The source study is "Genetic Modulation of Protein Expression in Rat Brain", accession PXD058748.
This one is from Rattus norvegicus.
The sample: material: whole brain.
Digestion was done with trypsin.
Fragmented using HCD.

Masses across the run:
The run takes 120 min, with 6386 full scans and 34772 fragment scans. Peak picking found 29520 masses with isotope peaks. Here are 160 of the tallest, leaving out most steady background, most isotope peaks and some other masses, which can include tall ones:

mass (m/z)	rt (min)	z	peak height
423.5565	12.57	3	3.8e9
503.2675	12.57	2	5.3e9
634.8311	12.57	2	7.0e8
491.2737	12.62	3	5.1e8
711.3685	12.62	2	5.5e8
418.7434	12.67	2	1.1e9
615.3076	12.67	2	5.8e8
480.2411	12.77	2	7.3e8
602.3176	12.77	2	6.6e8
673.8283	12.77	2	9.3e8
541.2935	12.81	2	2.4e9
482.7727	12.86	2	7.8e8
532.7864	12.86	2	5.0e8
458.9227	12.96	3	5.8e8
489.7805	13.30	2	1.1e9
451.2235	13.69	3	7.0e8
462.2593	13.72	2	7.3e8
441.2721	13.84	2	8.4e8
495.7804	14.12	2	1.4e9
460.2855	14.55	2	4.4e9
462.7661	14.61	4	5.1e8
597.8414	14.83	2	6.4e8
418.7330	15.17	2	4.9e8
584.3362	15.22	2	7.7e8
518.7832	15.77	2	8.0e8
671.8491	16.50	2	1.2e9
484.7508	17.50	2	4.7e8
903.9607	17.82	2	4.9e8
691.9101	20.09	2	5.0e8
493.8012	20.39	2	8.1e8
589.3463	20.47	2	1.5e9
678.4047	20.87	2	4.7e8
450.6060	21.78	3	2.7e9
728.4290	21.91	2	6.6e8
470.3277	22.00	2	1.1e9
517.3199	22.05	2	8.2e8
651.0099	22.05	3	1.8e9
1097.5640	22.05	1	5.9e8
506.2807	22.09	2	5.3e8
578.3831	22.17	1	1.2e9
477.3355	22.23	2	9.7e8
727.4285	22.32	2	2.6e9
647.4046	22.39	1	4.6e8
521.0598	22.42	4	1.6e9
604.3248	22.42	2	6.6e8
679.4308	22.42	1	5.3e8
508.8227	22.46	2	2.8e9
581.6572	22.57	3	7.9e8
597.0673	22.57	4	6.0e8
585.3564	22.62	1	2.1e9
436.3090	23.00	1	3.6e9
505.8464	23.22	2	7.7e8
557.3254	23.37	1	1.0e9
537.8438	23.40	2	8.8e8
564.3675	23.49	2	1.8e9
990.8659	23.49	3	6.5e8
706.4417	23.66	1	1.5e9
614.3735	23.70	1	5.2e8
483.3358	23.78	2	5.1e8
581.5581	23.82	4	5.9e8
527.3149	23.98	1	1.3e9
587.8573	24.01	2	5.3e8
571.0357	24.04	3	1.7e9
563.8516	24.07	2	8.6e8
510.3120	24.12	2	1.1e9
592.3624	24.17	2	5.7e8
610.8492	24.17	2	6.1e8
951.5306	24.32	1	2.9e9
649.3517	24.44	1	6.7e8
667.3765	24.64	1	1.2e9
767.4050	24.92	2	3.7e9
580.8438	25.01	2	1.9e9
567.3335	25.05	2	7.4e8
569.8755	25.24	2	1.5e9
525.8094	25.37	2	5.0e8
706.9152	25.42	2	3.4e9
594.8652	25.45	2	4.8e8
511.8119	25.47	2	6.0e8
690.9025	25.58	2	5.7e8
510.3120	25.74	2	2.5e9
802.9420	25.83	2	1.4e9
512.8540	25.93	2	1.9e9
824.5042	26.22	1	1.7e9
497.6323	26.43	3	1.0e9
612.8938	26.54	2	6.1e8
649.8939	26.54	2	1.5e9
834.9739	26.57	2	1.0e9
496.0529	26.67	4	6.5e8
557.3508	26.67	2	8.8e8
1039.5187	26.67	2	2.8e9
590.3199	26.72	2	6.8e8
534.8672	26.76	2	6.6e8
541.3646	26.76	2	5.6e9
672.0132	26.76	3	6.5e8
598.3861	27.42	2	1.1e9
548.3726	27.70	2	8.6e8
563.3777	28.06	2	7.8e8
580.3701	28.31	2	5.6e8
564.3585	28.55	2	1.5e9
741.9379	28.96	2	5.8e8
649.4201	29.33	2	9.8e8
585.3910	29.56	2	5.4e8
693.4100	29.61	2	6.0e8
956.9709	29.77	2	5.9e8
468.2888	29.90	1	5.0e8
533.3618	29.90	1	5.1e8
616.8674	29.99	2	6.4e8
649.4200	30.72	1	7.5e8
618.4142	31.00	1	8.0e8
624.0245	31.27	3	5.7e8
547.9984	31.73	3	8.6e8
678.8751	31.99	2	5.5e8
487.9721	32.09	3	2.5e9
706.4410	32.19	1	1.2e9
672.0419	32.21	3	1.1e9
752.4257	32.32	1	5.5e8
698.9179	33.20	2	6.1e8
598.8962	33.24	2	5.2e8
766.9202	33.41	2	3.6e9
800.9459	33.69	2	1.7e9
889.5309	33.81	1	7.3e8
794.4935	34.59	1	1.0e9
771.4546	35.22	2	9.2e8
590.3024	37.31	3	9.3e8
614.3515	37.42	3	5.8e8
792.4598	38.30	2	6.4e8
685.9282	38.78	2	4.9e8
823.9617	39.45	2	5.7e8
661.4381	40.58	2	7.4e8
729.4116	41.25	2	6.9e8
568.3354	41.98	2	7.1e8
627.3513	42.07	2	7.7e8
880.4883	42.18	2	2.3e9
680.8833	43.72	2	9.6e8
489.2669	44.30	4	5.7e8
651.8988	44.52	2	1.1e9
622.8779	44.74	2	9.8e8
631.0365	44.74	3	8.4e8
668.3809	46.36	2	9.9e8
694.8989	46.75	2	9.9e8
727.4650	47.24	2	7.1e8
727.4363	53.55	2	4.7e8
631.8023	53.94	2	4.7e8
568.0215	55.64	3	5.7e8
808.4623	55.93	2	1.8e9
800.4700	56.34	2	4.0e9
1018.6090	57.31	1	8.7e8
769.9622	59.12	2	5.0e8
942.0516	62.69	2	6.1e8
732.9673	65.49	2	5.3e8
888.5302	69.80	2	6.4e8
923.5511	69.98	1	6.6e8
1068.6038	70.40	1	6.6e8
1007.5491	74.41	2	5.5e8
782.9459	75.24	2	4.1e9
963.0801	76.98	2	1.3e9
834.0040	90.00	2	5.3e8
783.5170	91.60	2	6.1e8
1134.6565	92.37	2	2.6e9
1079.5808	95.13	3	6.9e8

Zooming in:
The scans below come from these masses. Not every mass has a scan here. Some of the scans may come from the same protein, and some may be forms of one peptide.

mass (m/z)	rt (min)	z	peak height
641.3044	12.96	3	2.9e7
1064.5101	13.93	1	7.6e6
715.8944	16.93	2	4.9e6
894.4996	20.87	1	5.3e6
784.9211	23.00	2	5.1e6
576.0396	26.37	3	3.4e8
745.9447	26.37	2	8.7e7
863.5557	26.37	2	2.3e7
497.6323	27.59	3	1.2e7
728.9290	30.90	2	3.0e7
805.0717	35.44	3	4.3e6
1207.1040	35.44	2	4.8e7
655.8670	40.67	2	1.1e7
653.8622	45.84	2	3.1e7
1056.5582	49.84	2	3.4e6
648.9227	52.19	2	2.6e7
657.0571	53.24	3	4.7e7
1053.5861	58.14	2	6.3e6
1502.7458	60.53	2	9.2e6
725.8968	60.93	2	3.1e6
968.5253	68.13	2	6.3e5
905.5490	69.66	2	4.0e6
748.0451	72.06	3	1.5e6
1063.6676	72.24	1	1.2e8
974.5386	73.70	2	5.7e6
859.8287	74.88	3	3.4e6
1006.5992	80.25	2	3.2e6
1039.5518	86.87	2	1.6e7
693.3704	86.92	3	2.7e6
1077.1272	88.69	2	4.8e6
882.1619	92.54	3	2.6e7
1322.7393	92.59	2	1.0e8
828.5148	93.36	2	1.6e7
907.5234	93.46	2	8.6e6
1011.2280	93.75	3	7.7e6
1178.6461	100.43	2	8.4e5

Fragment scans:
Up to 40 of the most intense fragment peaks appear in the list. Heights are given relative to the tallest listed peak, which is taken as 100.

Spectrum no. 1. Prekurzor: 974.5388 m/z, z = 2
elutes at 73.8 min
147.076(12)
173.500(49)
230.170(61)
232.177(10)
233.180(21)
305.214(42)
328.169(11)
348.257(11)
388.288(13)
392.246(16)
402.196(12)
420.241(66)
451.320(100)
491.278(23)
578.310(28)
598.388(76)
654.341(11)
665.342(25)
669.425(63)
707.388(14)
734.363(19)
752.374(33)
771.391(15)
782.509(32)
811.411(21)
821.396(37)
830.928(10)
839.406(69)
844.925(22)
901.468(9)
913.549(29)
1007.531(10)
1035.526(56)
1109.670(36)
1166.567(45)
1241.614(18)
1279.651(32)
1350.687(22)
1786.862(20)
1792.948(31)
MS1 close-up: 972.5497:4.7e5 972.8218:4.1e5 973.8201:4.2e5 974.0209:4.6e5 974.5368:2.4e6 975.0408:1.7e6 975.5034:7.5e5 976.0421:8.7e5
Sequence: [TMTpro]-DASSSSPVMLAFK[TMTpro], firm, 99%
Protein: Translin-associated protein X (Tsnax, Q9JHB5)
Fragment assignments:
cleaved tag 305.214
int(PVM) 328.169
a1 392.246
b1 420.241
y1 451.320
b2 491.278
b3 578.310
y2 598.388
b4 665.342
y3 669.425
b5-H2O 734.363
b5 752.374
y4 782.509
a6 811.411
b6-H2O 821.396
b6 839.406
y5 913.549
a8 1007.531
b8 1035.526
y7 1109.670
b9 1166.567
b10 1279.651
b11 1350.687

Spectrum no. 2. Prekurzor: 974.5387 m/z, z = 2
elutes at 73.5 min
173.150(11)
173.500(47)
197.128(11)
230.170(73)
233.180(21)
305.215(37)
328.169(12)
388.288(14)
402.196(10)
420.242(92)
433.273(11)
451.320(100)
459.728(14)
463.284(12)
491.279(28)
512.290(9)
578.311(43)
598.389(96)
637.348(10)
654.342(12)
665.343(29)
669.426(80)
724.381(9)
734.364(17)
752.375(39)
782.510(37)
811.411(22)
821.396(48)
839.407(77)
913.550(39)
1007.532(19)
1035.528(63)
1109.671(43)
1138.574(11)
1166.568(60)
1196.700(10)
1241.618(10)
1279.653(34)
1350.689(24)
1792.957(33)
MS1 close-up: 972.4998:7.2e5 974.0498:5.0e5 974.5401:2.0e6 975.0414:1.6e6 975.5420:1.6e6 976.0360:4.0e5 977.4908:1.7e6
The same precursor as scan 1 and at about the same time. Recurring here: scan 1's b10, b11, y1, y2, y3, y4, y5 and y7.
Sequence: [TMTpro]-DASSSSPVMLAFK[TMTpro], firm, 99%
Protein: Translin-associated protein X (Tsnax, Q9JHB5)
Fragment assignments:
int(PV) 197.128
cleaved tag 305.215
int(PVM) 328.169
b1 420.242
y1 451.320
a2 463.284
b2 491.279
int(PVMLA) 512.290
b3 578.311
y2 598.389
a4 637.348
b4 665.343
y3 669.426
a5 724.381
b5-H2O 734.364
b5 752.375
y4 782.510
a6 811.411
b6-H2O 821.396
b6 839.407
y5 913.550
a8 1007.532
b8 1035.528
y7 1109.671
a9 1138.574
b9 1166.568
y8 1196.700
b10 1279.653
b11 1350.689

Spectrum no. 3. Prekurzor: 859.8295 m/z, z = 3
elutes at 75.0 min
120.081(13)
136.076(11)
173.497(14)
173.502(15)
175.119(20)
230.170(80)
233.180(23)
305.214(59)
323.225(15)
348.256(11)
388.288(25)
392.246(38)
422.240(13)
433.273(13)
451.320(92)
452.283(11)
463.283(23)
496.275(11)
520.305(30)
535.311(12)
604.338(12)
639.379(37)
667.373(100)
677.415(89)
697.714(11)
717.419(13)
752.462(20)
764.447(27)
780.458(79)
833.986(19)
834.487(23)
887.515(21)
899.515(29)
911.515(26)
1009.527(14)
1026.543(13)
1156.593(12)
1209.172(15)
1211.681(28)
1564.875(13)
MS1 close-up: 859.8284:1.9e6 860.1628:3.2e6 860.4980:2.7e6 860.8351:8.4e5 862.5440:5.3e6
Sequence: [TMTpro]-SAGFIPIK[TMTpro]EDFSPEK[TMTpro], firm, 99%
Protein: Microtubule-associated protein 1B (Map1b, P15205)
Fragment assignments:
immonium F 120.081
cleaved tag 305.214
b1 392.246
y1 451.320
b2 463.283
b3 520.305
a4 639.379
b4 667.373
y3 677.415
a5 752.462
y4 764.447
b5 780.458
b10++ 833.986
b10++ iso1 834.487
int(PIK[TMTpro]ED) 887.515
y10++ 899.515
y5 911.515
y6 1026.543

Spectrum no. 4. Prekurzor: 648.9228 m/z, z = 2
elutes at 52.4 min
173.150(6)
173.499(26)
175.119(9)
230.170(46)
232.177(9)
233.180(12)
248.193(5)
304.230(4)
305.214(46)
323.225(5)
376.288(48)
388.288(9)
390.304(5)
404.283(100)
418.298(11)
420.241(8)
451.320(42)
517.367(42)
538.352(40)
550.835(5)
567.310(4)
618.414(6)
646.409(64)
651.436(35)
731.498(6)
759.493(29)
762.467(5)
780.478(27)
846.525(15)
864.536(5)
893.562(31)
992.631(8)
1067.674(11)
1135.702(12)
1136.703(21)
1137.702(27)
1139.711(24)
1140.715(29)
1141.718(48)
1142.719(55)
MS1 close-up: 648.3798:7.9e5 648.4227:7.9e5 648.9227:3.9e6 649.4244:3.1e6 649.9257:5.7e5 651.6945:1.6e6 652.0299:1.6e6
Sequence: [TMTpro]-LVLEILHR, fair, 80%; [TMTpro]-LVELILHR, speculative, 5%
The order of two neighbouring residues is in doubt.
Protein: Transformation/transcription domain-associated protein (Trrap, A0ABK0M266), if the peptide is right
Fragment assignments (best match):
y1 175.119
cleaved tag 305.214
a1 390.304
b1 418.298
b2 517.367
a4 731.498
b4 759.493
y6-H2O 762.467
y6 780.478

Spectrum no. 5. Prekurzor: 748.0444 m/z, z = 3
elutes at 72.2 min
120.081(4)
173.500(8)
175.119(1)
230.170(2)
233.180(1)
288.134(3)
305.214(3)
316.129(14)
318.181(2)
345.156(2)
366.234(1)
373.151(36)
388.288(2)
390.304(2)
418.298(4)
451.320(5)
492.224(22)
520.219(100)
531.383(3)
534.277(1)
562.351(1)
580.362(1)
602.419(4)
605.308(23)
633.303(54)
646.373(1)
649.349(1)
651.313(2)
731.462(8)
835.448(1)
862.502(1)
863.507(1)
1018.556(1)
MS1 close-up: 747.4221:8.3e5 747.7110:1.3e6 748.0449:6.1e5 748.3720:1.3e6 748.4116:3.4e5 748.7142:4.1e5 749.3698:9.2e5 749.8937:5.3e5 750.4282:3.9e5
Sequence: [TMTpro]-LLAEMSSFC[Carbamidomethyl]GDM[Oxidation]EK[TMTpro], good, 90%
Protein: Apoptosis inhibitor 5 (Api5, B1WC49)
Fragment assignments:
immonium F 120.081
cleaved tag 305.214
a1 390.304
b1 418.298
y1 451.320
b2 531.383
y2-H2O 562.351
y2 580.362
b3 602.419
b4 731.462
y5-CH4SO 835.448
b5 862.502
b7-H2O 1018.556

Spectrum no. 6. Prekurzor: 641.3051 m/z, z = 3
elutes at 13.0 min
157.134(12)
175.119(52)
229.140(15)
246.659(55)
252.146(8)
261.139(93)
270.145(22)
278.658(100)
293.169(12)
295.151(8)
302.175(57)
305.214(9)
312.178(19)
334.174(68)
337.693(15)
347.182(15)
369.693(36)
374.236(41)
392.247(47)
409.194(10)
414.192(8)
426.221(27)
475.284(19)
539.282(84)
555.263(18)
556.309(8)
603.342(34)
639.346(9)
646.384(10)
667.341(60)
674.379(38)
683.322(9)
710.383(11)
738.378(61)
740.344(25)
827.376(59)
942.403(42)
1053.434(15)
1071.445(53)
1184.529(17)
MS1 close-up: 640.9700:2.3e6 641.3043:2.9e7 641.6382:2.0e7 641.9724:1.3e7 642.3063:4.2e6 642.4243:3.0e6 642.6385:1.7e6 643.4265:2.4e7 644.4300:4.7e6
Sequence: [TMTpro]-SM[Oxidation]QAIEDSGQENHR, firm, 99%
Protein: Long-chain-fatty-acid--CoA ligase 6 (Acsl6, P33124)
Fragment assignments:
y1 175.119
y2-NH3 295.151
cleaved tag 305.214
y2 312.178
b1 392.247
y3-NH3 409.194
y7++ 414.192
y3 426.221
b2-CH4SO 475.284
b2 539.282
y4 555.263
b3-CH4SO 603.342
a3 639.346
b3 667.341
b4-CH4SO 674.379
y5 683.322
a4 710.383
b4 738.378
y6 740.344
y7 827.376
y8 942.403
y9-H2O 1053.434
y9 1071.445
y10 1184.529

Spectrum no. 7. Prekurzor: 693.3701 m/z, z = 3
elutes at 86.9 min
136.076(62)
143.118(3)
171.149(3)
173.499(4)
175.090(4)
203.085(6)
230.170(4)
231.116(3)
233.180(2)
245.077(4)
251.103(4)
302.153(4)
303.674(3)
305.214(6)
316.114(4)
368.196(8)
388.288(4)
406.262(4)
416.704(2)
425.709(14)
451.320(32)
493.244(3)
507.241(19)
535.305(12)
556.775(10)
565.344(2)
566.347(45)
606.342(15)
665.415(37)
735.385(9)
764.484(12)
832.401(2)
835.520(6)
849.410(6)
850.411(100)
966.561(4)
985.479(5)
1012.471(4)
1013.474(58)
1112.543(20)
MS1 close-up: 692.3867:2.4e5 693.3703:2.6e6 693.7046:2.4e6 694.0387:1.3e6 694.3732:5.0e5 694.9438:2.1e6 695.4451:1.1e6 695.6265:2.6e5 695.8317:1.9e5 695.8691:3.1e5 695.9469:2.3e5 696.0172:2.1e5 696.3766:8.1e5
Sequence: [TMTpro]-TEAEDYVMAVVDK[TMTpro], firm, 99%
Protein: Microtubule-associated protein 1B (Map1b, P15205)
Fragment assignments:
immonium Y 136.076
int(MA-CO) 175.090
int(MA) 203.085
int(VM) 231.116
int(ED) 245.077
int(VMA) 302.153
cleaved tag 305.214
int(AED) 316.114
b1 406.262
y1 451.320
b2 535.305
y2 566.347
b3 606.342
y3 665.415
b4 735.385
y4 764.484
b5-H2O 832.401
y5 835.520
b5 850.411
y6 966.561
a6 985.479
b6 1013.474
b7 1112.543

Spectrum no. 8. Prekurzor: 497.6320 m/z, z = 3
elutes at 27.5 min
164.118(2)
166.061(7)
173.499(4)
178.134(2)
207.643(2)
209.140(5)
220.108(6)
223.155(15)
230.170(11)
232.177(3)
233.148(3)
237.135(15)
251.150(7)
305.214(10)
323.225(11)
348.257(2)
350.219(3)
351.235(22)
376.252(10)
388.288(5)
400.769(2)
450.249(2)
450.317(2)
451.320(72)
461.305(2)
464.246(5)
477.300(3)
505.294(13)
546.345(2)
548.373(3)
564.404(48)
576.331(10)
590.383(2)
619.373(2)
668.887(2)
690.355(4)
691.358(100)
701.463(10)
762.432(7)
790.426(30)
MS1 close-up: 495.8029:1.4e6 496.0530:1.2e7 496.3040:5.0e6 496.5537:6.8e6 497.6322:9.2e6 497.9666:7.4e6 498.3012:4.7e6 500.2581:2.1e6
Sequence: [TMTpro]-AEADVHIK[TMTpro], firm, 99%
Protein: Microtubule-associated protein 1B (Map1b, P15205)
Fragment assignments:
int(VH-CO) 209.140
int(HI-CO) 223.155
int(VH) 237.135
int(HI) 251.150
cleaved tag 305.214
a1 348.257
int(VHI) 350.219
y3++ 351.235
b1 376.252
y4++ 400.769
y1 451.320
b6++ 464.246
a2 477.300
b2 505.294
y2 564.404
b3 576.331
b4 691.358
y3 701.463
a5 762.432
b5 790.426

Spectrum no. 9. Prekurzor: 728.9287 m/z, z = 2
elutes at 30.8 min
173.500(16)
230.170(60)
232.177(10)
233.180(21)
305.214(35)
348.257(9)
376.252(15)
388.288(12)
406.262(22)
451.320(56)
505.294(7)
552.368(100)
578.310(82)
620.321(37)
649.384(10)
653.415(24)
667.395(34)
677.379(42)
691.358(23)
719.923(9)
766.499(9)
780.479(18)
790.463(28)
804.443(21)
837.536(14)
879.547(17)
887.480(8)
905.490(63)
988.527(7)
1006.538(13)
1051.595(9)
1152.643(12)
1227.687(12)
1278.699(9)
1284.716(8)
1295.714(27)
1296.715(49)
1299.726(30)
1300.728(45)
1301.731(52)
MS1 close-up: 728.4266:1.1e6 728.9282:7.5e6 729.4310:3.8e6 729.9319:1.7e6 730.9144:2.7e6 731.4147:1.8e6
Sequence: [TMTpro]-TGDVIDTK[TMTpro], firm, 99%
Protein: Protein FAM3C (Fam3c, Q810F4)
Fragment assignments:
cleaved tag 305.214
b1 406.262
y1 451.320
y2 552.368
b3 578.310
y3-H2O 649.384
y3 667.395
b4 677.379
precursor-H2O++ 719.923
y4 780.479
b5 790.463
y5 879.547
b6-H2O 887.480
b6 905.490
b7-H2O 988.527
b7 1006.538
y7 1051.595

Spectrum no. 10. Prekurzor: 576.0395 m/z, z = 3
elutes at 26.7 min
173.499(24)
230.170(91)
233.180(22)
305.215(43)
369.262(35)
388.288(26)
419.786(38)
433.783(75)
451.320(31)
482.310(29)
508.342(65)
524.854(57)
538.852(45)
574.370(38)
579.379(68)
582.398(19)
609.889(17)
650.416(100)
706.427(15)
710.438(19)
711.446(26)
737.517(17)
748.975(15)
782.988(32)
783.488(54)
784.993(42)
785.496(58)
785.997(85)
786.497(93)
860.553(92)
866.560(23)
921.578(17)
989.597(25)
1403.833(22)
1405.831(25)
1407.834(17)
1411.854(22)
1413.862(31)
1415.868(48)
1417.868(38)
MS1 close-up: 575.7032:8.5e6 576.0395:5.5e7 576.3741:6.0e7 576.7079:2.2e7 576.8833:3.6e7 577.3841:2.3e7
Sequence: [TMTpro]-K[TMTpro]EPIAAGK[TMTpro], firm, 99%
Protein: Microtubule-associated protein 1B (Map1b, P15205)
Fragment assignments:
cleaved tag 305.215
b1++ 369.262
b2++ 433.783
y1 451.320
b3++ 482.310
y2 508.342
b4++ 538.852
b5++ 574.370
y3 579.379
b6++ 609.889
y4 650.416
b1 737.517
y6 860.553
b2 866.560
y7 989.597

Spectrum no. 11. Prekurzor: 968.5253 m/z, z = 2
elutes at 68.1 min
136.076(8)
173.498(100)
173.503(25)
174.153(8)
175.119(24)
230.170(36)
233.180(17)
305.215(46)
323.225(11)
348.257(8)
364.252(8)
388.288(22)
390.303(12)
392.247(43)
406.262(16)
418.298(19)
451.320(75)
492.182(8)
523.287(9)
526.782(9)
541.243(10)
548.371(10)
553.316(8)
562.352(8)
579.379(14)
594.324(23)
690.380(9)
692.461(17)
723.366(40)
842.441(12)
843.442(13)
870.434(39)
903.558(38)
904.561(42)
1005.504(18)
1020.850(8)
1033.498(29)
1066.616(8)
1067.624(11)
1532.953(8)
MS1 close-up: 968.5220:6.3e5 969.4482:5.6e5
Sequence: [TMTpro]-SMAEFYPNLQK[TMTpro], firm, 99%
Protein: StAR-related lipid transfer domain containing 5 (Stard5, A0ABK0LUE0)
Fragment assignments:
immonium Y 136.076
cleaved tag 305.215
a1 364.252
b1 392.247
y1 451.320
b2 523.287
y2-NH3 562.352
y2 579.379
b3 594.324
y3 692.461
b4 723.366
a5 842.441
b5 870.434
y5 903.558
y5 iso1 904.561
a6 1005.504
b6 1033.498
y6 1066.616

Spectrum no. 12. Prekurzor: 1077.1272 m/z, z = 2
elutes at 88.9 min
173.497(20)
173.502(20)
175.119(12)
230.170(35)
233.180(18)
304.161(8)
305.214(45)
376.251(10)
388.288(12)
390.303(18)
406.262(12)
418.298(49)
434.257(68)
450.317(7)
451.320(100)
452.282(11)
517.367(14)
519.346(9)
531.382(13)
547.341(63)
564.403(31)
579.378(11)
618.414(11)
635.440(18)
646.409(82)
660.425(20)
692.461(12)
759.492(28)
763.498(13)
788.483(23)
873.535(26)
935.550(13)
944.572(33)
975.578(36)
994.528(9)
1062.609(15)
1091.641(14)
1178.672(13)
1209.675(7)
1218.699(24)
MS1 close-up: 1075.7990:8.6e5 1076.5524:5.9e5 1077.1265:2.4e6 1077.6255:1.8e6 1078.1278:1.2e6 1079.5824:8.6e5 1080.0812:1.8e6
Sequence: [TMTpro]-ELVINAFSPDQALK[TMTpro], firm, 99%
Protein: Ectopic P-granules 5 autophagy tethering factor (Epg5, A0A0G2JZ84)
Fragment assignments:
cleaved tag 305.214
a1 406.262
b1 434.257
y1 451.320
a2 519.346
b2 547.341
y2 564.403
a3 618.414
y3 635.440
b3 646.409
b4 759.492
y4 763.498
b5 873.535
b6 944.572
y6 975.578
y7 1062.609
b7 1091.641
b8 1178.672
y8 1209.675
Likely co-fragmented peptide: [TMTpro]-ILEQFPGGSIDLQK[TMTpro]/2 at m/z 1077.13, with b2 531.382, y2 579.378, b3 660.425, y3 692.461, b4 788.483, b5 935.550, y9 1218.699

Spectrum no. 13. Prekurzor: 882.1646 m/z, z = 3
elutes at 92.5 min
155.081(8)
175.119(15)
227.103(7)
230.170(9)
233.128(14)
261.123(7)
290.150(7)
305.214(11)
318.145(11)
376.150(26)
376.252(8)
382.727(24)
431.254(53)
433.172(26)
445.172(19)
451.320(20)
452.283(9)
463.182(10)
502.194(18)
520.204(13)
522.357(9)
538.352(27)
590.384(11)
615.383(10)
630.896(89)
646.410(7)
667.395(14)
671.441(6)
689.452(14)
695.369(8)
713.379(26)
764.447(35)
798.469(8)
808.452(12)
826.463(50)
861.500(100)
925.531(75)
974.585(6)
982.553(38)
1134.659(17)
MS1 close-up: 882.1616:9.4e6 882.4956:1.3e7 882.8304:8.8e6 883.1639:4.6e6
Sequence: [TMTpro]-FSSSIVGPYDSIILPPESK[TMTpro], firm, 99%
Protein: Oxaloacetate tautomerase Fahd2a, mitochondrial (Fahd2a, B2RYW9)
Fragment assignments:
int(GP) 155.081
int(PE) 227.103
int(PY-CO) 233.128
int(PY) 261.123
cleaved tag 305.214
int(GPY) 318.145
int(PYD) 376.150
y4++ 382.727
y5++ 431.254
int(GPYD) 433.172
y1 451.320
b1 452.283
int(PYDS) 463.182
y2 538.352
y3 667.395
b4-H2O 695.369
b4 713.379
y4 764.447
a5 798.469
b5-H2O 808.452
b5 826.463
y5 861.500
b6 925.531
y6 974.585
b7 982.553

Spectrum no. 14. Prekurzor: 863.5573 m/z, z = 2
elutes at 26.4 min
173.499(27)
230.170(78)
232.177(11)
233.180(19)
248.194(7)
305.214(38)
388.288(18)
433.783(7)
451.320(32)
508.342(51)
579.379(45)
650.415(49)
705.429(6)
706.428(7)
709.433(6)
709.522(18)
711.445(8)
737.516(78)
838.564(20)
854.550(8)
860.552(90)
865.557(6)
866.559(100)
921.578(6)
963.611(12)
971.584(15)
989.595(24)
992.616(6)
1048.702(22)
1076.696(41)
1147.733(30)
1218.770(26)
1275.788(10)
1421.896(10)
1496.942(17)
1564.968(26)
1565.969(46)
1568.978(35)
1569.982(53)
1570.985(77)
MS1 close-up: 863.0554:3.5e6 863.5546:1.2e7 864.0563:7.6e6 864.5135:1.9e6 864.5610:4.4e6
The same neutral mass as scan 10, in a different charge state and at about the same time. The peaks in common include scan 10's b1, b2, y1, y2, y3, y4, y6 and y7.
Sequence: [TMTpro]-K[TMTpro]EPIAAGK[TMTpro], firm, 99%
Protein: Microtubule-associated protein 1B (Map1b, P15205)
Fragment assignments:
cleaved tag 305.214
y1 451.320
y2 508.342
y3 579.379
y4 650.415
a1 709.522
b1 737.516
a2 838.564
precursor-H2O++ 854.550
y6 860.552
b2 866.559
b3 963.611
y7-H2O 971.584
y7 989.595
a4 1048.702
b4 1076.696
b5 1147.733
b6 1218.770
b7 1275.788

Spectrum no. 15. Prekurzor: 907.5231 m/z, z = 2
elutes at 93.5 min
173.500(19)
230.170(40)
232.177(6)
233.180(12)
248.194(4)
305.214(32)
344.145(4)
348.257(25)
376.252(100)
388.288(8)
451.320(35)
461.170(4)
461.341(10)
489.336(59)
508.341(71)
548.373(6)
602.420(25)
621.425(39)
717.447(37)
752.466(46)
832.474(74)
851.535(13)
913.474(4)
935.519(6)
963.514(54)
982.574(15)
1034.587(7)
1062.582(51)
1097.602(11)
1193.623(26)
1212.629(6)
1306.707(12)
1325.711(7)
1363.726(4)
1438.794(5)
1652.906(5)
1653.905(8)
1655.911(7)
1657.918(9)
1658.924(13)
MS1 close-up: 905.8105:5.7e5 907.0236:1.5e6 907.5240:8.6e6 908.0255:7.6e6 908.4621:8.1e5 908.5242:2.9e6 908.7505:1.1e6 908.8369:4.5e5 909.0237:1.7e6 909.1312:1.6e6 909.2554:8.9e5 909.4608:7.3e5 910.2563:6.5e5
Sequence: [TMTpro]-AILDDMVMLGK[TMTpro], firm, 99%
Protein: Long-chain-fatty-acid--CoA ligase 6 (Acsl6, P33124)
Fragment assignments:
cleaved tag 305.214
int(LDD) 344.145
a1 348.257
b1 376.252
y1 451.320
int(DDMV) 461.170
a2 461.341
b2 489.336
y2 508.341
b3 602.420
y3 621.425
b4 717.447
y4 752.466
b5 832.474
y5 851.535
a6 935.519
b6 963.514
y6 982.574
a7 1034.587
b7 1062.582
y7 1097.602
b8 1193.623
y8 1212.629
b9 1306.707
y9 1325.711
b10 1363.726
y10 1438.794

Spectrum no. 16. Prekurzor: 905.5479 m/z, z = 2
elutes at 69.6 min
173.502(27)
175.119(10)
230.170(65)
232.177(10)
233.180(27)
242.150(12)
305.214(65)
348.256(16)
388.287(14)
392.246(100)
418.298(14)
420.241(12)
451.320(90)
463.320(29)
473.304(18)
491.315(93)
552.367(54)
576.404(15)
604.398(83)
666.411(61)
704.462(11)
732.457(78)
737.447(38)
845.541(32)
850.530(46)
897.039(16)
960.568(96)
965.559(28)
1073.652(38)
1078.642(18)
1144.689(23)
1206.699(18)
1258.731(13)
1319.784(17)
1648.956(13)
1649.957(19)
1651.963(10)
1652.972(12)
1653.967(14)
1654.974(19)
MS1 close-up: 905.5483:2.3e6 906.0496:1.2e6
Sequence: [TMTpro]-SVIQLDLANTK[TMTpro], firm, 99%
Protein: LARGE xylosyl- and glucuronyltransferase 1 (Large1, A0A0G2K618)
Fragment assignments:
int(IQ) 242.150
cleaved tag 305.214
b1 392.246
y1 451.320
a2 463.320
b2-H2O 473.304
b2 491.315
y2 552.367
a3 576.404
b3 604.398
y3 666.411
a4 704.462
b4 732.457
y4 737.447
b5 845.541
y5 850.530
precursor-NH3++ 897.039
b6 960.568
y6 965.559
b7 1073.652
y7 1078.642
b8 1144.689
y8 1206.699
b9 1258.731
y9 1319.784

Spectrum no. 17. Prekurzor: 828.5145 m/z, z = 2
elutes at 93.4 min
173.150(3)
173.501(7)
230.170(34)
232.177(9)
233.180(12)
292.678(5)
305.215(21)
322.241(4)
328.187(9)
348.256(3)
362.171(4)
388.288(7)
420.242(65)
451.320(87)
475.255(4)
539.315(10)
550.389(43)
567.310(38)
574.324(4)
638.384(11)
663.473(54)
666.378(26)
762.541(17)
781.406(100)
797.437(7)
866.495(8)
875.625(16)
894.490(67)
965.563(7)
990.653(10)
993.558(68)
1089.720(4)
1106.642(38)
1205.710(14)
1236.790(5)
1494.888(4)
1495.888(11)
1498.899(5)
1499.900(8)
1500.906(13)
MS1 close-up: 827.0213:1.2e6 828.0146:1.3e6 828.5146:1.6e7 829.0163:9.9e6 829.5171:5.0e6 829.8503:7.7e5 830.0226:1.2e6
Sequence: [TMTpro]-DFVDLVLVK[TMTpro], firm, 99%
Protein: StAR-related lipid transfer domain containing 5 (Stard5, A0ABK0LUE0)
Fragment assignments:
cleaved tag 305.215
int(VDL) 328.187
int(FVD) 362.171
b1 420.242
y1 451.320
int(FVDL) 475.255
a2 539.315
y2 550.389
b2 567.310
a3 638.384
y3 663.473
b3 666.378
y4 762.541
b4 781.406
a5 866.495
y5 875.625
b5 894.490
a6 965.563
y6 990.653
b6 993.558
y7 1089.720
b7 1106.642
b8 1205.710
y8 1236.790

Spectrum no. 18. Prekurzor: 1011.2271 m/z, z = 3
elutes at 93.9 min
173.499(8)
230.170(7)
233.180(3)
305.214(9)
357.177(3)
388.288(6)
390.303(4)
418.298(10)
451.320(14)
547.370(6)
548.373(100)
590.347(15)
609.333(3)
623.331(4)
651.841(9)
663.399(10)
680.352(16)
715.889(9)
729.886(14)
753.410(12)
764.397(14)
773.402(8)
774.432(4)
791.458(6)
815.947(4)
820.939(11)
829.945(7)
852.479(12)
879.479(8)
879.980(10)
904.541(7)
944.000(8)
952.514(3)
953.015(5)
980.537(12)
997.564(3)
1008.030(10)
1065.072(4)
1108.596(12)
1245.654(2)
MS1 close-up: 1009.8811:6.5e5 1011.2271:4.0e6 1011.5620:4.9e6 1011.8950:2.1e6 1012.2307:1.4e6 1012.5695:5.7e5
Sequence: [TMTpro]-IGDYVQQHGGVSLVEQLLQDPK[TMTpro], firm, 99%
Protein: Histidine--tRNA ligase, cytoplasmic (Hars1, Q4QQV4)
Fragment assignments:
cleaved tag 305.214
int(VEQ) 357.177
a1 390.303
b1 418.298
y1 451.320
y2 548.373
b3 590.347
b8++ 623.331
b9++ 651.841
y3 663.399
b10++ 680.352
b11++ 729.886
b4 753.410
b12-H2O++ 764.397
b12++ 773.402
y4-NH3 774.432
y4 791.458
b13-H2O++ 820.939
b13++ 829.945
b5 852.479
b14++ 879.479
b14++ iso1 879.980
y5 904.541
b15++ 944.000
b6 980.537
b16++ 1008.030
b7 1108.596
b8 1245.654

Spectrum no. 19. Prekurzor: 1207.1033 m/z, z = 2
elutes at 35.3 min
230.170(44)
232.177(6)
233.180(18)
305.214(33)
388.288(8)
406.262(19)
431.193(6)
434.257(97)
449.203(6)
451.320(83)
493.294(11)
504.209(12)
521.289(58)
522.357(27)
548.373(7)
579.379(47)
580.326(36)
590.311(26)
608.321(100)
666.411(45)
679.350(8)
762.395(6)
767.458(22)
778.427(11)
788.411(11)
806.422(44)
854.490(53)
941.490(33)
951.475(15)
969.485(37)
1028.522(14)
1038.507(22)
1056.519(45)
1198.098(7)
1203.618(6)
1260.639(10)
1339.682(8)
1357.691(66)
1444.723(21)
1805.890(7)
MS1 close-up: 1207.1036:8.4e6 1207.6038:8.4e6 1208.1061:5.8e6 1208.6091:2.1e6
Sequence: [TMTpro]-ESSPTYSPGFSDSTSGAK[TMTpro], firm, 99%
Protein: Microtubule-associated protein 1B (Map1b, P15205)
Fragment assignments:
cleaved tag 305.214
a1 406.262
b1 434.257
int(SPTY) 449.203
y1 451.320
a2 493.294
int(PGFSD) 504.209
b2 521.289
y2 522.357
y3 579.379
a3 580.326
b3-H2O 590.311
b3 608.321
y4 666.411
y11++ 679.350
y5 767.458
a5 778.427
b5-H2O 788.411
b5 806.422
y6 854.490
a6 941.490
b6-H2O 951.475
b6 969.485
a7 1028.522
b7-H2O 1038.507
b7 1056.519
precursor-H2O++ 1198.098
y9 1203.618
y10 1260.639
y11-H2O 1339.682
y11 1357.691
y12 1444.723
y15 1805.890

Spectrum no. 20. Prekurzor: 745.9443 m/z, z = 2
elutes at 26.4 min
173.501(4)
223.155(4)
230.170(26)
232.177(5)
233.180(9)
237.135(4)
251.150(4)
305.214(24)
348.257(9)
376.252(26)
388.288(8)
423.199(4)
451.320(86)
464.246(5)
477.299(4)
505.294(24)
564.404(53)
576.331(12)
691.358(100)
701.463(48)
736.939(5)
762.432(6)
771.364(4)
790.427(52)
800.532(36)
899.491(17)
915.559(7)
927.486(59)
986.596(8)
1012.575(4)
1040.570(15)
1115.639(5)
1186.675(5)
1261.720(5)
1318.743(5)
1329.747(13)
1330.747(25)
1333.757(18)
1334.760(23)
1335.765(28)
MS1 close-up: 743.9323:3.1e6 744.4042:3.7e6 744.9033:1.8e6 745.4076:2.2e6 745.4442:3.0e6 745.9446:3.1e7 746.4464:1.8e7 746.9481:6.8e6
Same neutral mass as scan 8, in a different charge state. The peaks in common include that scan's b2, b3, b4, b5, b6++, y1, y2 and y3.
Sequence: [TMTpro]-AEADVHIK[TMTpro], firm, 99%
Protein: Microtubule-associated protein 1B (Map1b, P15205)
Fragment assignments:
int(HI-CO) 223.155
int(VH) 237.135
int(HI) 251.150
cleaved tag 305.214
a1 348.257
b1 376.252
int(ADVH) 423.199
y1 451.320
b6++ 464.246
a2 477.299
b2 505.294
y2 564.404
b3 576.331
b4 691.358
y3 701.463
precursor-H2O++ 736.939
a5 762.432
b5 790.427
y4 800.532
a6 899.491
y5 915.559
b6 927.486
y6 986.596
a7 1012.575
b7 1040.570
y7 1115.639

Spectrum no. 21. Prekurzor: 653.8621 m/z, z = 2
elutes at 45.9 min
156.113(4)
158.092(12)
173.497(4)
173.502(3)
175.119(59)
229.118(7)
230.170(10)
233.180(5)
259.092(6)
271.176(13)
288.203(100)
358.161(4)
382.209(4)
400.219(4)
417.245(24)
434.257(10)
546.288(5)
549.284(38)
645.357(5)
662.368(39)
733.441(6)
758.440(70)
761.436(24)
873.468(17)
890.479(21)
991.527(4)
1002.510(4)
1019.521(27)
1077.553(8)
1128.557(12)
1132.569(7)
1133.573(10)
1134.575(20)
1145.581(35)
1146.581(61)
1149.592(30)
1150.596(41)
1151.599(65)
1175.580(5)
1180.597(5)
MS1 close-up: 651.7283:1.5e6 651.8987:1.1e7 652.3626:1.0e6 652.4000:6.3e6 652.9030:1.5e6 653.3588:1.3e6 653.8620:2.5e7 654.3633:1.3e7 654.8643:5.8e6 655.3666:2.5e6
Sequence: [TMTpro]-EDLVEEIR, firm, 99%
Protein: Histidine--tRNA ligase, cytoplasmic (Hars1, Q4QQV4)
Fragment assignments:
y1-NH3 158.092
y1 175.119
int(DL) 229.118
int(EE) 259.092
y2-NH3 271.176
y2 288.203
int(VEE) 358.161
y3-NH3 400.219
y3 417.245
b1 434.257
y4 546.288
b2 549.284
y5 645.357
b3 662.368
a4 733.441
y6 758.440
b4 761.436
y7 873.468
b5 890.479
a6 991.527
b6 1019.521

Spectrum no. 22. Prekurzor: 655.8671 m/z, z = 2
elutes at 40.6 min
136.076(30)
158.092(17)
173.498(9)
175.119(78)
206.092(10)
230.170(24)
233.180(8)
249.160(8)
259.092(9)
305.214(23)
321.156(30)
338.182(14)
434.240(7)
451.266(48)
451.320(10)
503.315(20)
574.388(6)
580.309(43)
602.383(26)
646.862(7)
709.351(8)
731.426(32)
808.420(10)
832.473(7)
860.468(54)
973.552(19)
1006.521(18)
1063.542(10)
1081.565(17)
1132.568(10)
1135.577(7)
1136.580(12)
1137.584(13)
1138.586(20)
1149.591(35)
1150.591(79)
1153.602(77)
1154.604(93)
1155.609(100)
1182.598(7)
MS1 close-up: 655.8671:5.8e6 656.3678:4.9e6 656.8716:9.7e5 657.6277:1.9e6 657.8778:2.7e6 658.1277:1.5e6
Sequence: [TMTpro]-PTVEELYR, firm, 99%
Protein: Apoptosis inhibitor 5 (Api5, B1WC49)
Fragment assignments:
immonium Y 136.076
y1-NH3 158.092
y1 175.119
int(EE) 259.092
cleaved tag 305.214
y2-NH3 321.156
y2 338.182
y3-NH3 434.240
y3 451.266
b2 503.315
a3 574.388
y4 580.309
b3 602.383
precursor-H2O++ 646.862
y5 709.351
b4 731.426
y6 808.420
a5 832.473
b5 860.468
b6 973.552

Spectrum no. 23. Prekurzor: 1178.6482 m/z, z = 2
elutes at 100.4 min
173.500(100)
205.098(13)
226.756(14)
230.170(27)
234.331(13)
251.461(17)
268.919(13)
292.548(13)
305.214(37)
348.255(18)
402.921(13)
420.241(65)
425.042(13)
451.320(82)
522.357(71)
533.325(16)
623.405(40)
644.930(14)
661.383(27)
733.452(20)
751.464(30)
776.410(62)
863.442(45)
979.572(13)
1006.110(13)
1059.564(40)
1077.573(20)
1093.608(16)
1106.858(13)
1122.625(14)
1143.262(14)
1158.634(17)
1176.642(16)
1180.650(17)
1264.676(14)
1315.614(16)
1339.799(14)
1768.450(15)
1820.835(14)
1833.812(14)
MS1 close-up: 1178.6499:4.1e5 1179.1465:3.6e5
Sequence: [TMTpro]-DIQDSLTVSNEVQTAK[TMTpro], firm, 99%
Protein: F-actin-capping protein subunit alpha-2 (Capza2, Q3T1K5)
Fragment assignments:
cleaved tag 305.214
b1 420.241
y1 451.320
y2 522.357
b2 533.325
y3 623.405
b3 661.383
y4-H2O 733.452
y4 751.464
b4 776.410
b5 863.442
y6 979.572
b7-H2O 1059.564
b7 1077.573
y7 1093.608
b8-H2O 1158.634
b8 1176.642
y8 1180.650

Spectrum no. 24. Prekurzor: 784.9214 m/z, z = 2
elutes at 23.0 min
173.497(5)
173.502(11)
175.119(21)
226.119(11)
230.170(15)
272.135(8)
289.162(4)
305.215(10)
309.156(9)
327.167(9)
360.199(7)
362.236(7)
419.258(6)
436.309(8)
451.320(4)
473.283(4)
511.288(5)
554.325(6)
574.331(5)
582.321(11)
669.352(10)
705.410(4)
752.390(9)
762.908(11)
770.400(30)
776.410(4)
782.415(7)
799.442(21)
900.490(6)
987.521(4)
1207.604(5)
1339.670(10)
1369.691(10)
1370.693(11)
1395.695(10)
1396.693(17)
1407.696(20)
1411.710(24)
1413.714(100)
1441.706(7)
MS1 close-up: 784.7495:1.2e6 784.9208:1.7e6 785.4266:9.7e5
Sequence: [TMTpro]-GGYSTPQTLANR, firm, 99%
Protein: Calcium-activated potassium channel subunit alpha-1 (Kcnma1, Q62976)
Fragment assignments:
y1 175.119
y2-NH3 272.135
y2 289.162
cleaved tag 305.215
int(TPQ-H2O) 309.156
int(TPQ) 327.167
y3 360.199
b1 362.236
b2 419.258
y4 473.283
int(PQTLA) 511.288
a3 554.325
y5 574.331
b3 582.321
b4 669.352
b5-H2O 752.390
b5 770.400
precursor-NH3++ 776.410
y7-NH3 782.415
y7 799.442
y8 900.490
y9 987.521
y11 1207.604

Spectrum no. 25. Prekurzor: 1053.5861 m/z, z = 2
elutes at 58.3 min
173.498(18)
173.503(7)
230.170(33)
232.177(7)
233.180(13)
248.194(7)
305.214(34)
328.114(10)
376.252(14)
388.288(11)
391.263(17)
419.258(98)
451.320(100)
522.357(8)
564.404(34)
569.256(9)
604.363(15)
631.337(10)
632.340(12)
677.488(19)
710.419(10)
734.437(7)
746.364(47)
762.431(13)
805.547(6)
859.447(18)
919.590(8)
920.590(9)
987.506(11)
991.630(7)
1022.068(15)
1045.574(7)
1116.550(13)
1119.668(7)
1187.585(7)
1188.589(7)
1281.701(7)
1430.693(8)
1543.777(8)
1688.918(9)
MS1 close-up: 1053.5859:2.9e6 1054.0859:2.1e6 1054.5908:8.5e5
Sequence: [TMTpro]-NPDDLQEANQLIK[TMTpro], firm, 99%
Protein: ADP-ribosylation factor-binding protein GGA3 (Gga3, A0A0G2JV04)
Fragment assignments:
cleaved tag 305.214
int(PDD) 328.114
a1 391.263
b1 419.258
y1 451.320
y2 564.404
int(PDDLQ) 569.256
b3 631.337
y3 677.488
b4 746.364
y4 805.547
b5 859.447
y5 919.590
y5 iso1 920.590
b6 987.506
b7 1116.550
y7 1119.668
b8 1187.585
b8 iso1 1188.589

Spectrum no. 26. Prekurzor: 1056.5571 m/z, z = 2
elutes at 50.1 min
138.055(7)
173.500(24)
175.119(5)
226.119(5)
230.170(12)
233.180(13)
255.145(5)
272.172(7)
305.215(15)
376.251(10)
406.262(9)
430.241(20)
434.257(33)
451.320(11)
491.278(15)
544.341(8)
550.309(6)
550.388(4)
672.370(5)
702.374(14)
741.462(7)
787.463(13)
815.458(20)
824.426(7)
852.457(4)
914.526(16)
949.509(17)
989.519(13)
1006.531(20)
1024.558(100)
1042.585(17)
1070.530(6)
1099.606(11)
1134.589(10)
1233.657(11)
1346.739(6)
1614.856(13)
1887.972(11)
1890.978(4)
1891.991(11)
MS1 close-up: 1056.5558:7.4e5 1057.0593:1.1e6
Sequence: [TMTpro]-EGPGGIVQGPPM[Oxidation]LEASPR, firm, 99%
Protein: CDC42 effector protein (Rho GTPase binding) 4 (Predicted), isoform CRA_a (Cdc42ep4, A0A8I5Y758)
Fragment assignments:
y1 175.119
y2-NH3 255.145
y2 272.172
cleaved tag 305.215
a1 406.262
y4 430.241
b1 434.257
b2 491.278
y6 672.370
b5 702.374
a6 787.463
b6 815.458
y8-CH4SO 852.457
b7 914.526
y9-CH4SO 949.509
y10-CH4SO 1006.531
precursor-CH4SO++ 1024.558
b8 1042.585
y10 1070.530
b9 1099.606
y11-CH4SO 1134.589
y12-CH4SO 1233.657
y13-CH4SO 1346.739
y17-CH4SO 1614.856

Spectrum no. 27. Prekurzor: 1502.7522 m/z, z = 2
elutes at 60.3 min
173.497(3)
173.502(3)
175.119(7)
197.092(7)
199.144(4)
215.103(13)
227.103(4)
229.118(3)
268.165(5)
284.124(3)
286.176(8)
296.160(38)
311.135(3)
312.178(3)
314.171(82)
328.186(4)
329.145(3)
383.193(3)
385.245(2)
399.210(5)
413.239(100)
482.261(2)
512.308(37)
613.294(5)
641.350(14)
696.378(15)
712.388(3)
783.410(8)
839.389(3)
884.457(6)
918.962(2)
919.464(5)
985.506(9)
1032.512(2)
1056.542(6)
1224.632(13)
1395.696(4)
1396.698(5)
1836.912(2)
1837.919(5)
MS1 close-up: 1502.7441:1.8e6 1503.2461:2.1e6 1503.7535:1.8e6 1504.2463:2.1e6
Sequence: [Acetyl]-ATVVVEATEPEPSGSIGNPAATTSPSLSHR, firm, 99%
Protein: Microtubule-associated protein 1B (Map1b, P15205)
Fragment assignments:
y1 175.119
b2-H2O 197.092
int(VV) 199.144
b2 215.103
int(EP) 227.103
int(VE) 229.118
a3 286.176
b3-H2O 296.160
y2 312.178
b3 314.171
int(VVE) 328.186
int(PSGS) 329.145
a4 385.245
y3 399.210
b4 413.239
b5 512.308
b6 641.350
y6 696.378
b7 712.388
y7 783.410
y8 884.457
y19++ 918.962
y19++ iso1 919.464
y9 985.506
y10 1056.542
y12 1224.632
y14 1395.696
y14 iso1 1396.698
y19 1836.912

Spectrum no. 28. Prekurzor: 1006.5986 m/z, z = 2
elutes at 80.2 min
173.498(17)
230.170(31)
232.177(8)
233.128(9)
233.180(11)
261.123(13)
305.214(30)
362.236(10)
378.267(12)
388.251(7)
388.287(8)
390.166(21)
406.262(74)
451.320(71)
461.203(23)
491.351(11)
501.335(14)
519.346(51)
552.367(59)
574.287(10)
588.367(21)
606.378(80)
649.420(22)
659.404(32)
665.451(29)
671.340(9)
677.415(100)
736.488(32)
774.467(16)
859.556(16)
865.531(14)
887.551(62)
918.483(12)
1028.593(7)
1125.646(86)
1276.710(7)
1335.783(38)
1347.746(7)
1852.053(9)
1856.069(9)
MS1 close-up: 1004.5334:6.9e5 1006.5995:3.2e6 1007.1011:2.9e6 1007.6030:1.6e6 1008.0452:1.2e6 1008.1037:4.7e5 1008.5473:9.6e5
Sequence: [TMTpro]-TISAPLPYEALTK[TMTpro], firm, 99%
Protein: Phosphorylase b kinase regulatory subunit alpha, skeletal muscle isoform (Phka1, Q64649)
Fragment assignments:
int(PY-CO) 233.128
int(PY) 261.123
cleaved tag 305.214
a1 378.267
int(PYE) 390.166
b1 406.262
y1 451.320
int(PYEA) 461.203
a2 491.351
b2-H2O 501.335
b2 519.346
y2 552.367
int(PYEAL) 574.287
b3-H2O 588.367
b3 606.378
a4 649.420
b4-H2O 659.404
y3 665.451
int(PLPYEA) 671.340
b4 677.415
y4 736.488
b5 774.467
a6 859.556
y5 865.531
b6 887.551
y6 1028.593
y7 1125.646
b9 1276.710
y9 1335.783
b10 1347.746

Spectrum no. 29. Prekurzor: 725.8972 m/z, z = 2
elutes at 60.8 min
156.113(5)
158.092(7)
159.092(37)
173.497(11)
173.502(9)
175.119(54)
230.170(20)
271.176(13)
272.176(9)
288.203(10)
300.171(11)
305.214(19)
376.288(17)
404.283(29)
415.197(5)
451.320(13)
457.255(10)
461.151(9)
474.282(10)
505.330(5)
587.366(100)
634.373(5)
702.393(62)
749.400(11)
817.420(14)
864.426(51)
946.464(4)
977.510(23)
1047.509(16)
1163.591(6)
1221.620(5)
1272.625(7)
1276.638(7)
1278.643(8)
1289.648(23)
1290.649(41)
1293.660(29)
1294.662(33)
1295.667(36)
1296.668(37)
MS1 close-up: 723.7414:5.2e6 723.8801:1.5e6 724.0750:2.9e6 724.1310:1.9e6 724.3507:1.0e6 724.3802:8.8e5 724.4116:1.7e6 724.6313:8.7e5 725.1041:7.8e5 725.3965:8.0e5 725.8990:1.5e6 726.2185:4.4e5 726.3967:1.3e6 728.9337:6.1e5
Sequence: [TMTpro]-VTEDDLWIR, firm, 99%
Protein: Potassium channel subfamily T member 1 (Kcnt1, Q9Z258)
Fragment assignments:
y1-NH3 158.092
immonium W 159.092
y1 175.119
y2-NH3 271.176
int(LW-CO) 272.176
y2 288.203
int(LW) 300.171
cleaved tag 305.214
a1 376.288
b1 404.283
int(DLW) 415.197
y3-NH3 457.255
int(TEDD) 461.151
y3 474.282
b2 505.330
y4 587.366
b3 634.373
y5 702.393
b4 749.400
y6 817.420
b5 864.426
y7 946.464
b6 977.510
y8 1047.509
b7 1163.591

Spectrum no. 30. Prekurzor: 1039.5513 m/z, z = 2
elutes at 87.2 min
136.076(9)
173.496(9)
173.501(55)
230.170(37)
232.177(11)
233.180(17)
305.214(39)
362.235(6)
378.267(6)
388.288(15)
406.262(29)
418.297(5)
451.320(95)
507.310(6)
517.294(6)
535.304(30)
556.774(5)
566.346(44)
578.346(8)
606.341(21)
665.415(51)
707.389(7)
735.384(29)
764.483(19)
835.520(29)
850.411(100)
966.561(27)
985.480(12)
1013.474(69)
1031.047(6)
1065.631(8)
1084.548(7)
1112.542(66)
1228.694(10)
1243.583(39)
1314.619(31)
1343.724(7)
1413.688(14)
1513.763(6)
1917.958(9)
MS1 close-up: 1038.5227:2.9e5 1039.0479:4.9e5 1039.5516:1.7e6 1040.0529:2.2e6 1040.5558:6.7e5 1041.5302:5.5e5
Same neutral mass as scan 7, in a different charge state and at about the same time. Shared peaks include that scan's b6, b7, y1, y2, y3, y4, y5 and y6.
Sequence: [TMTpro]-TEAEDYVMAVVDK[TMTpro], firm, 99%
Protein: Microtubule-associated protein 1B (Map1b, P15205)
Fragment assignments:
immonium Y 136.076
cleaved tag 305.214
a1 378.267
b1 406.262
y1 451.320
a2 507.310
b2-H2O 517.294
b2 535.304
y2 566.346
a3 578.346
b3 606.341
y3 665.415
a4 707.389
b4 735.384
y4 764.483
y5 835.520
b5 850.411
y6 966.561
a6 985.480
b6 1013.474
precursor-NH3++ 1031.047
y7 1065.631
a7 1084.548
b7 1112.542
y8 1228.694
b8 1243.583
b9 1314.619
y9 1343.724
b10 1413.688

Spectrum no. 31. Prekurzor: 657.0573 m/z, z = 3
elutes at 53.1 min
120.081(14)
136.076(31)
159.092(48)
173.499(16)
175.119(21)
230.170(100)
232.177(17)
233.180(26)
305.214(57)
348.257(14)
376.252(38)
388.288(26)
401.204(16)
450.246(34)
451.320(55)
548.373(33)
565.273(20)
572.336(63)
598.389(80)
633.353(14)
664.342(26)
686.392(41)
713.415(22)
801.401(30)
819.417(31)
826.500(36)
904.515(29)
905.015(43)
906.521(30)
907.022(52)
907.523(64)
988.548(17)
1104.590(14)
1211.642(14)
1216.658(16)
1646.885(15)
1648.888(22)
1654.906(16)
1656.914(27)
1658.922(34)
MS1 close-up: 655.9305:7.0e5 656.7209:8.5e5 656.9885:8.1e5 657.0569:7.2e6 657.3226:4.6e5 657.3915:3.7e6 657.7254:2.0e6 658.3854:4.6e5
Sequence: [TMTpro]-AGK[TMTpro]YDLDFK[TMTpro], firm, 99%
Protein: Alpha-enolase (Eno1, P04764)
Fragment assignments:
immonium F 120.081
immonium Y 136.076
cleaved tag 305.214
a1 348.257
b1 376.252
y1 451.320
b5++ 572.336
y2 598.389
b7++ 686.392
y3 713.415
y4 826.500
y6 1104.590
Likely co-fragmented peptide: [TMTpro]-VNDGEWYHVDFQR/3 at m/z 656.99, with y1 175.119, y3 450.246, y4 565.273, b3 633.353, y5 664.342, y6 801.401, b5 819.417

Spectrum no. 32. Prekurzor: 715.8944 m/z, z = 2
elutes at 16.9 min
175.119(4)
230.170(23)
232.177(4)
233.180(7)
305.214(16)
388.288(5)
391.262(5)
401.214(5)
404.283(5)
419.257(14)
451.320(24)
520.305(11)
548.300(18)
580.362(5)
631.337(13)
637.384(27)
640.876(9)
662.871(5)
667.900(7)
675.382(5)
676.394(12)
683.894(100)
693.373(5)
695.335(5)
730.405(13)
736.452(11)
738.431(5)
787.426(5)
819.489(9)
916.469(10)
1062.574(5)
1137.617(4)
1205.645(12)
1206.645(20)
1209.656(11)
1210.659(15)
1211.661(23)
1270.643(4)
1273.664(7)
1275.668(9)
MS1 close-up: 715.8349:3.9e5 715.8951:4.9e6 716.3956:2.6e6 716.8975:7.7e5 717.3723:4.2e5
Sequence: [TMTpro]-NEM[Oxidation]VGEK[TMTpro], firm, 99%
Protein: Histidine--tRNA ligase, cytoplasmic (Hars1, Q4QQV4)
Fragment assignments:
cleaved tag 305.214
a1 391.262
b1 419.257
y1 451.320
a2 520.305
b2 548.300
y2 580.362
b3-CH4SO 631.337
y3 637.384
precursor-CH4SO++ 683.894
b3 695.335
b4-CH4SO 730.405
y4 736.452
b5-CH4SO 787.426
y5-CH4SO 819.489
b6-CH4SO 916.469

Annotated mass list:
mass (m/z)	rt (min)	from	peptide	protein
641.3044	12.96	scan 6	[TMTpro]-SM[Oxidation]QAIEDSGQENHR	Acsl6
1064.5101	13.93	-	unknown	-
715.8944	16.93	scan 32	[TMTpro]-NEM[Oxidation]VGEK[TMTpro]	Hars1
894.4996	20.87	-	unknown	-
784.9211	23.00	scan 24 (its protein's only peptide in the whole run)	[TMTpro]-GGYSTPQTLANR	Kcnma1 (rests on one peptide)
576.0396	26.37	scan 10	[TMTpro]-K[TMTpro]EPIAAGK[TMTpro]	Map1b
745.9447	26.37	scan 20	[TMTpro]-AEADVHIK[TMTpro]	Map1b
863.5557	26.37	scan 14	[TMTpro]-K[TMTpro]EPIAAGK[TMTpro]	Map1b
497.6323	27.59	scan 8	[TMTpro]-AEADVHIK[TMTpro]	Map1b
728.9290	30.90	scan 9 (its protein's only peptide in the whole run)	[TMTpro]-TGDVIDTK[TMTpro]	Fam3c (rests on one peptide)
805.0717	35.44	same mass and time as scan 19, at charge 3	[TMTpro]-ESSPTYSPGFSDSTSGAK[TMTpro]	Map1b
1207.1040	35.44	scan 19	[TMTpro]-ESSPTYSPGFSDSTSGAK[TMTpro]	Map1b
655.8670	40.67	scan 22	[TMTpro]-PTVEELYR	Api5
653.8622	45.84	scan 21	[TMTpro]-EDLVEEIR	Hars1
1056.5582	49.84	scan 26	[TMTpro]-EGPGGIVQGPPM[Oxidation]LEASPR	Cdc42ep4
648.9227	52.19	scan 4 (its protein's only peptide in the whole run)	[TMTpro]-LVLEILHR (uncertain)	Trrap, if the peptide is right (rests on one peptide)
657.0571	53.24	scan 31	[TMTpro]-AGK[TMTpro]YDLDFK[TMTpro]	Eno1
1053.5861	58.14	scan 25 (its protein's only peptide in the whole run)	[TMTpro]-NPDDLQEANQLIK[TMTpro]	Gga3 (rests on one peptide)
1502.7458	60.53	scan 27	[Acetyl]-ATVVVEATEPEPSGSIGNPAATTSPSLSHR	Map1b
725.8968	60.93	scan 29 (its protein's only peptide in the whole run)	[TMTpro]-VTEDDLWIR	Kcnt1 (rests on one peptide)
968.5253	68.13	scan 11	[TMTpro]-SMAEFYPNLQK[TMTpro]	Stard5
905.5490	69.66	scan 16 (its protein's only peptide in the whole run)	[TMTpro]-SVIQLDLANTK[TMTpro]	Large1 (rests on one peptide)
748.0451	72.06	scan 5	[TMTpro]-LLAEMSSFC[Carbamidomethyl]GDM[Oxidation]EK[TMTpro]	Api5
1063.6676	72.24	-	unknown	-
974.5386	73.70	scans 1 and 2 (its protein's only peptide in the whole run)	[TMTpro]-DASSSSPVMLAFK[TMTpro]	Tsnax (rests on one peptide)
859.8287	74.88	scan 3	[TMTpro]-SAGFIPIK[TMTpro]EDFSPEK[TMTpro]	Map1b
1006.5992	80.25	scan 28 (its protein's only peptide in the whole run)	[TMTpro]-TISAPLPYEALTK[TMTpro]	Phka1 (rests on one peptide)
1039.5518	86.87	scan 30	[TMTpro]-TEAEDYVMAVVDK[TMTpro]	Map1b
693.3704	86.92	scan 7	[TMTpro]-TEAEDYVMAVVDK[TMTpro]	Map1b
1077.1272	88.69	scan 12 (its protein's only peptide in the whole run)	[TMTpro]-ELVINAFSPDQALK[TMTpro]	Epg5 (rests on one peptide)
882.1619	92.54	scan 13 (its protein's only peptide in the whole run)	[TMTpro]-FSSSIVGPYDSIILPPESK[TMTpro]	Fahd2a (rests on one peptide)
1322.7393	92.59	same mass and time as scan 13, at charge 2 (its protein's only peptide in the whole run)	[TMTpro]-FSSSIVGPYDSIILPPESK[TMTpro]	Fahd2a (rests on one peptide)
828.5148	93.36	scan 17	[TMTpro]-DFVDLVLVK[TMTpro]	Stard5
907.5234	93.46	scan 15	[TMTpro]-AILDDMVMLGK[TMTpro]	Acsl6
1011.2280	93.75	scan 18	[TMTpro]-IGDYVQQHGGVSLVEQLLQDPK[TMTpro]	Hars1
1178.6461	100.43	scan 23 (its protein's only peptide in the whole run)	[TMTpro]-DIQDSLTVSNEVQTAK[TMTpro]	Capza2 (rests on one peptide)

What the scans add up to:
- Scans 3, 7, 8, 10, 14, 19, 20, 27 and 30: 6 peptides of Microtubule-associated protein 1B (Map1b, P15205). These scans cover residues 2-31, 765-772, 973-980, 1033-1045, 1454-1468 and 1784-1801 of its 2461 residues.
- Scans 5 and 22: 2 peptides of Apoptosis inhibitor 5 (Api5, B1WC49). These scans cover residues 2-9 and 289-302 of its 524 residues.
- Scans 6 and 15: 2 peptides of Long-chain-fatty-acid--CoA ligase 6 (Acsl6, P33124). These scans cover residues 247-260 and 633-643 of its 697 residues.
- Scans 11 and 17: 2 peptides of StAR-related lipid transfer domain containing 5 (Stard5, A0ABK0LUE0). These scans cover residues 123-131 and 204-214 of its 221 residues.
- Scans 18, 21 and 32: 3 peptides of Histidine--tRNA ligase, cytoplasmic (Hars1, Q4QQV4). These scans cover residues 251-257, 267-288 and 492-499 of its 508 residues.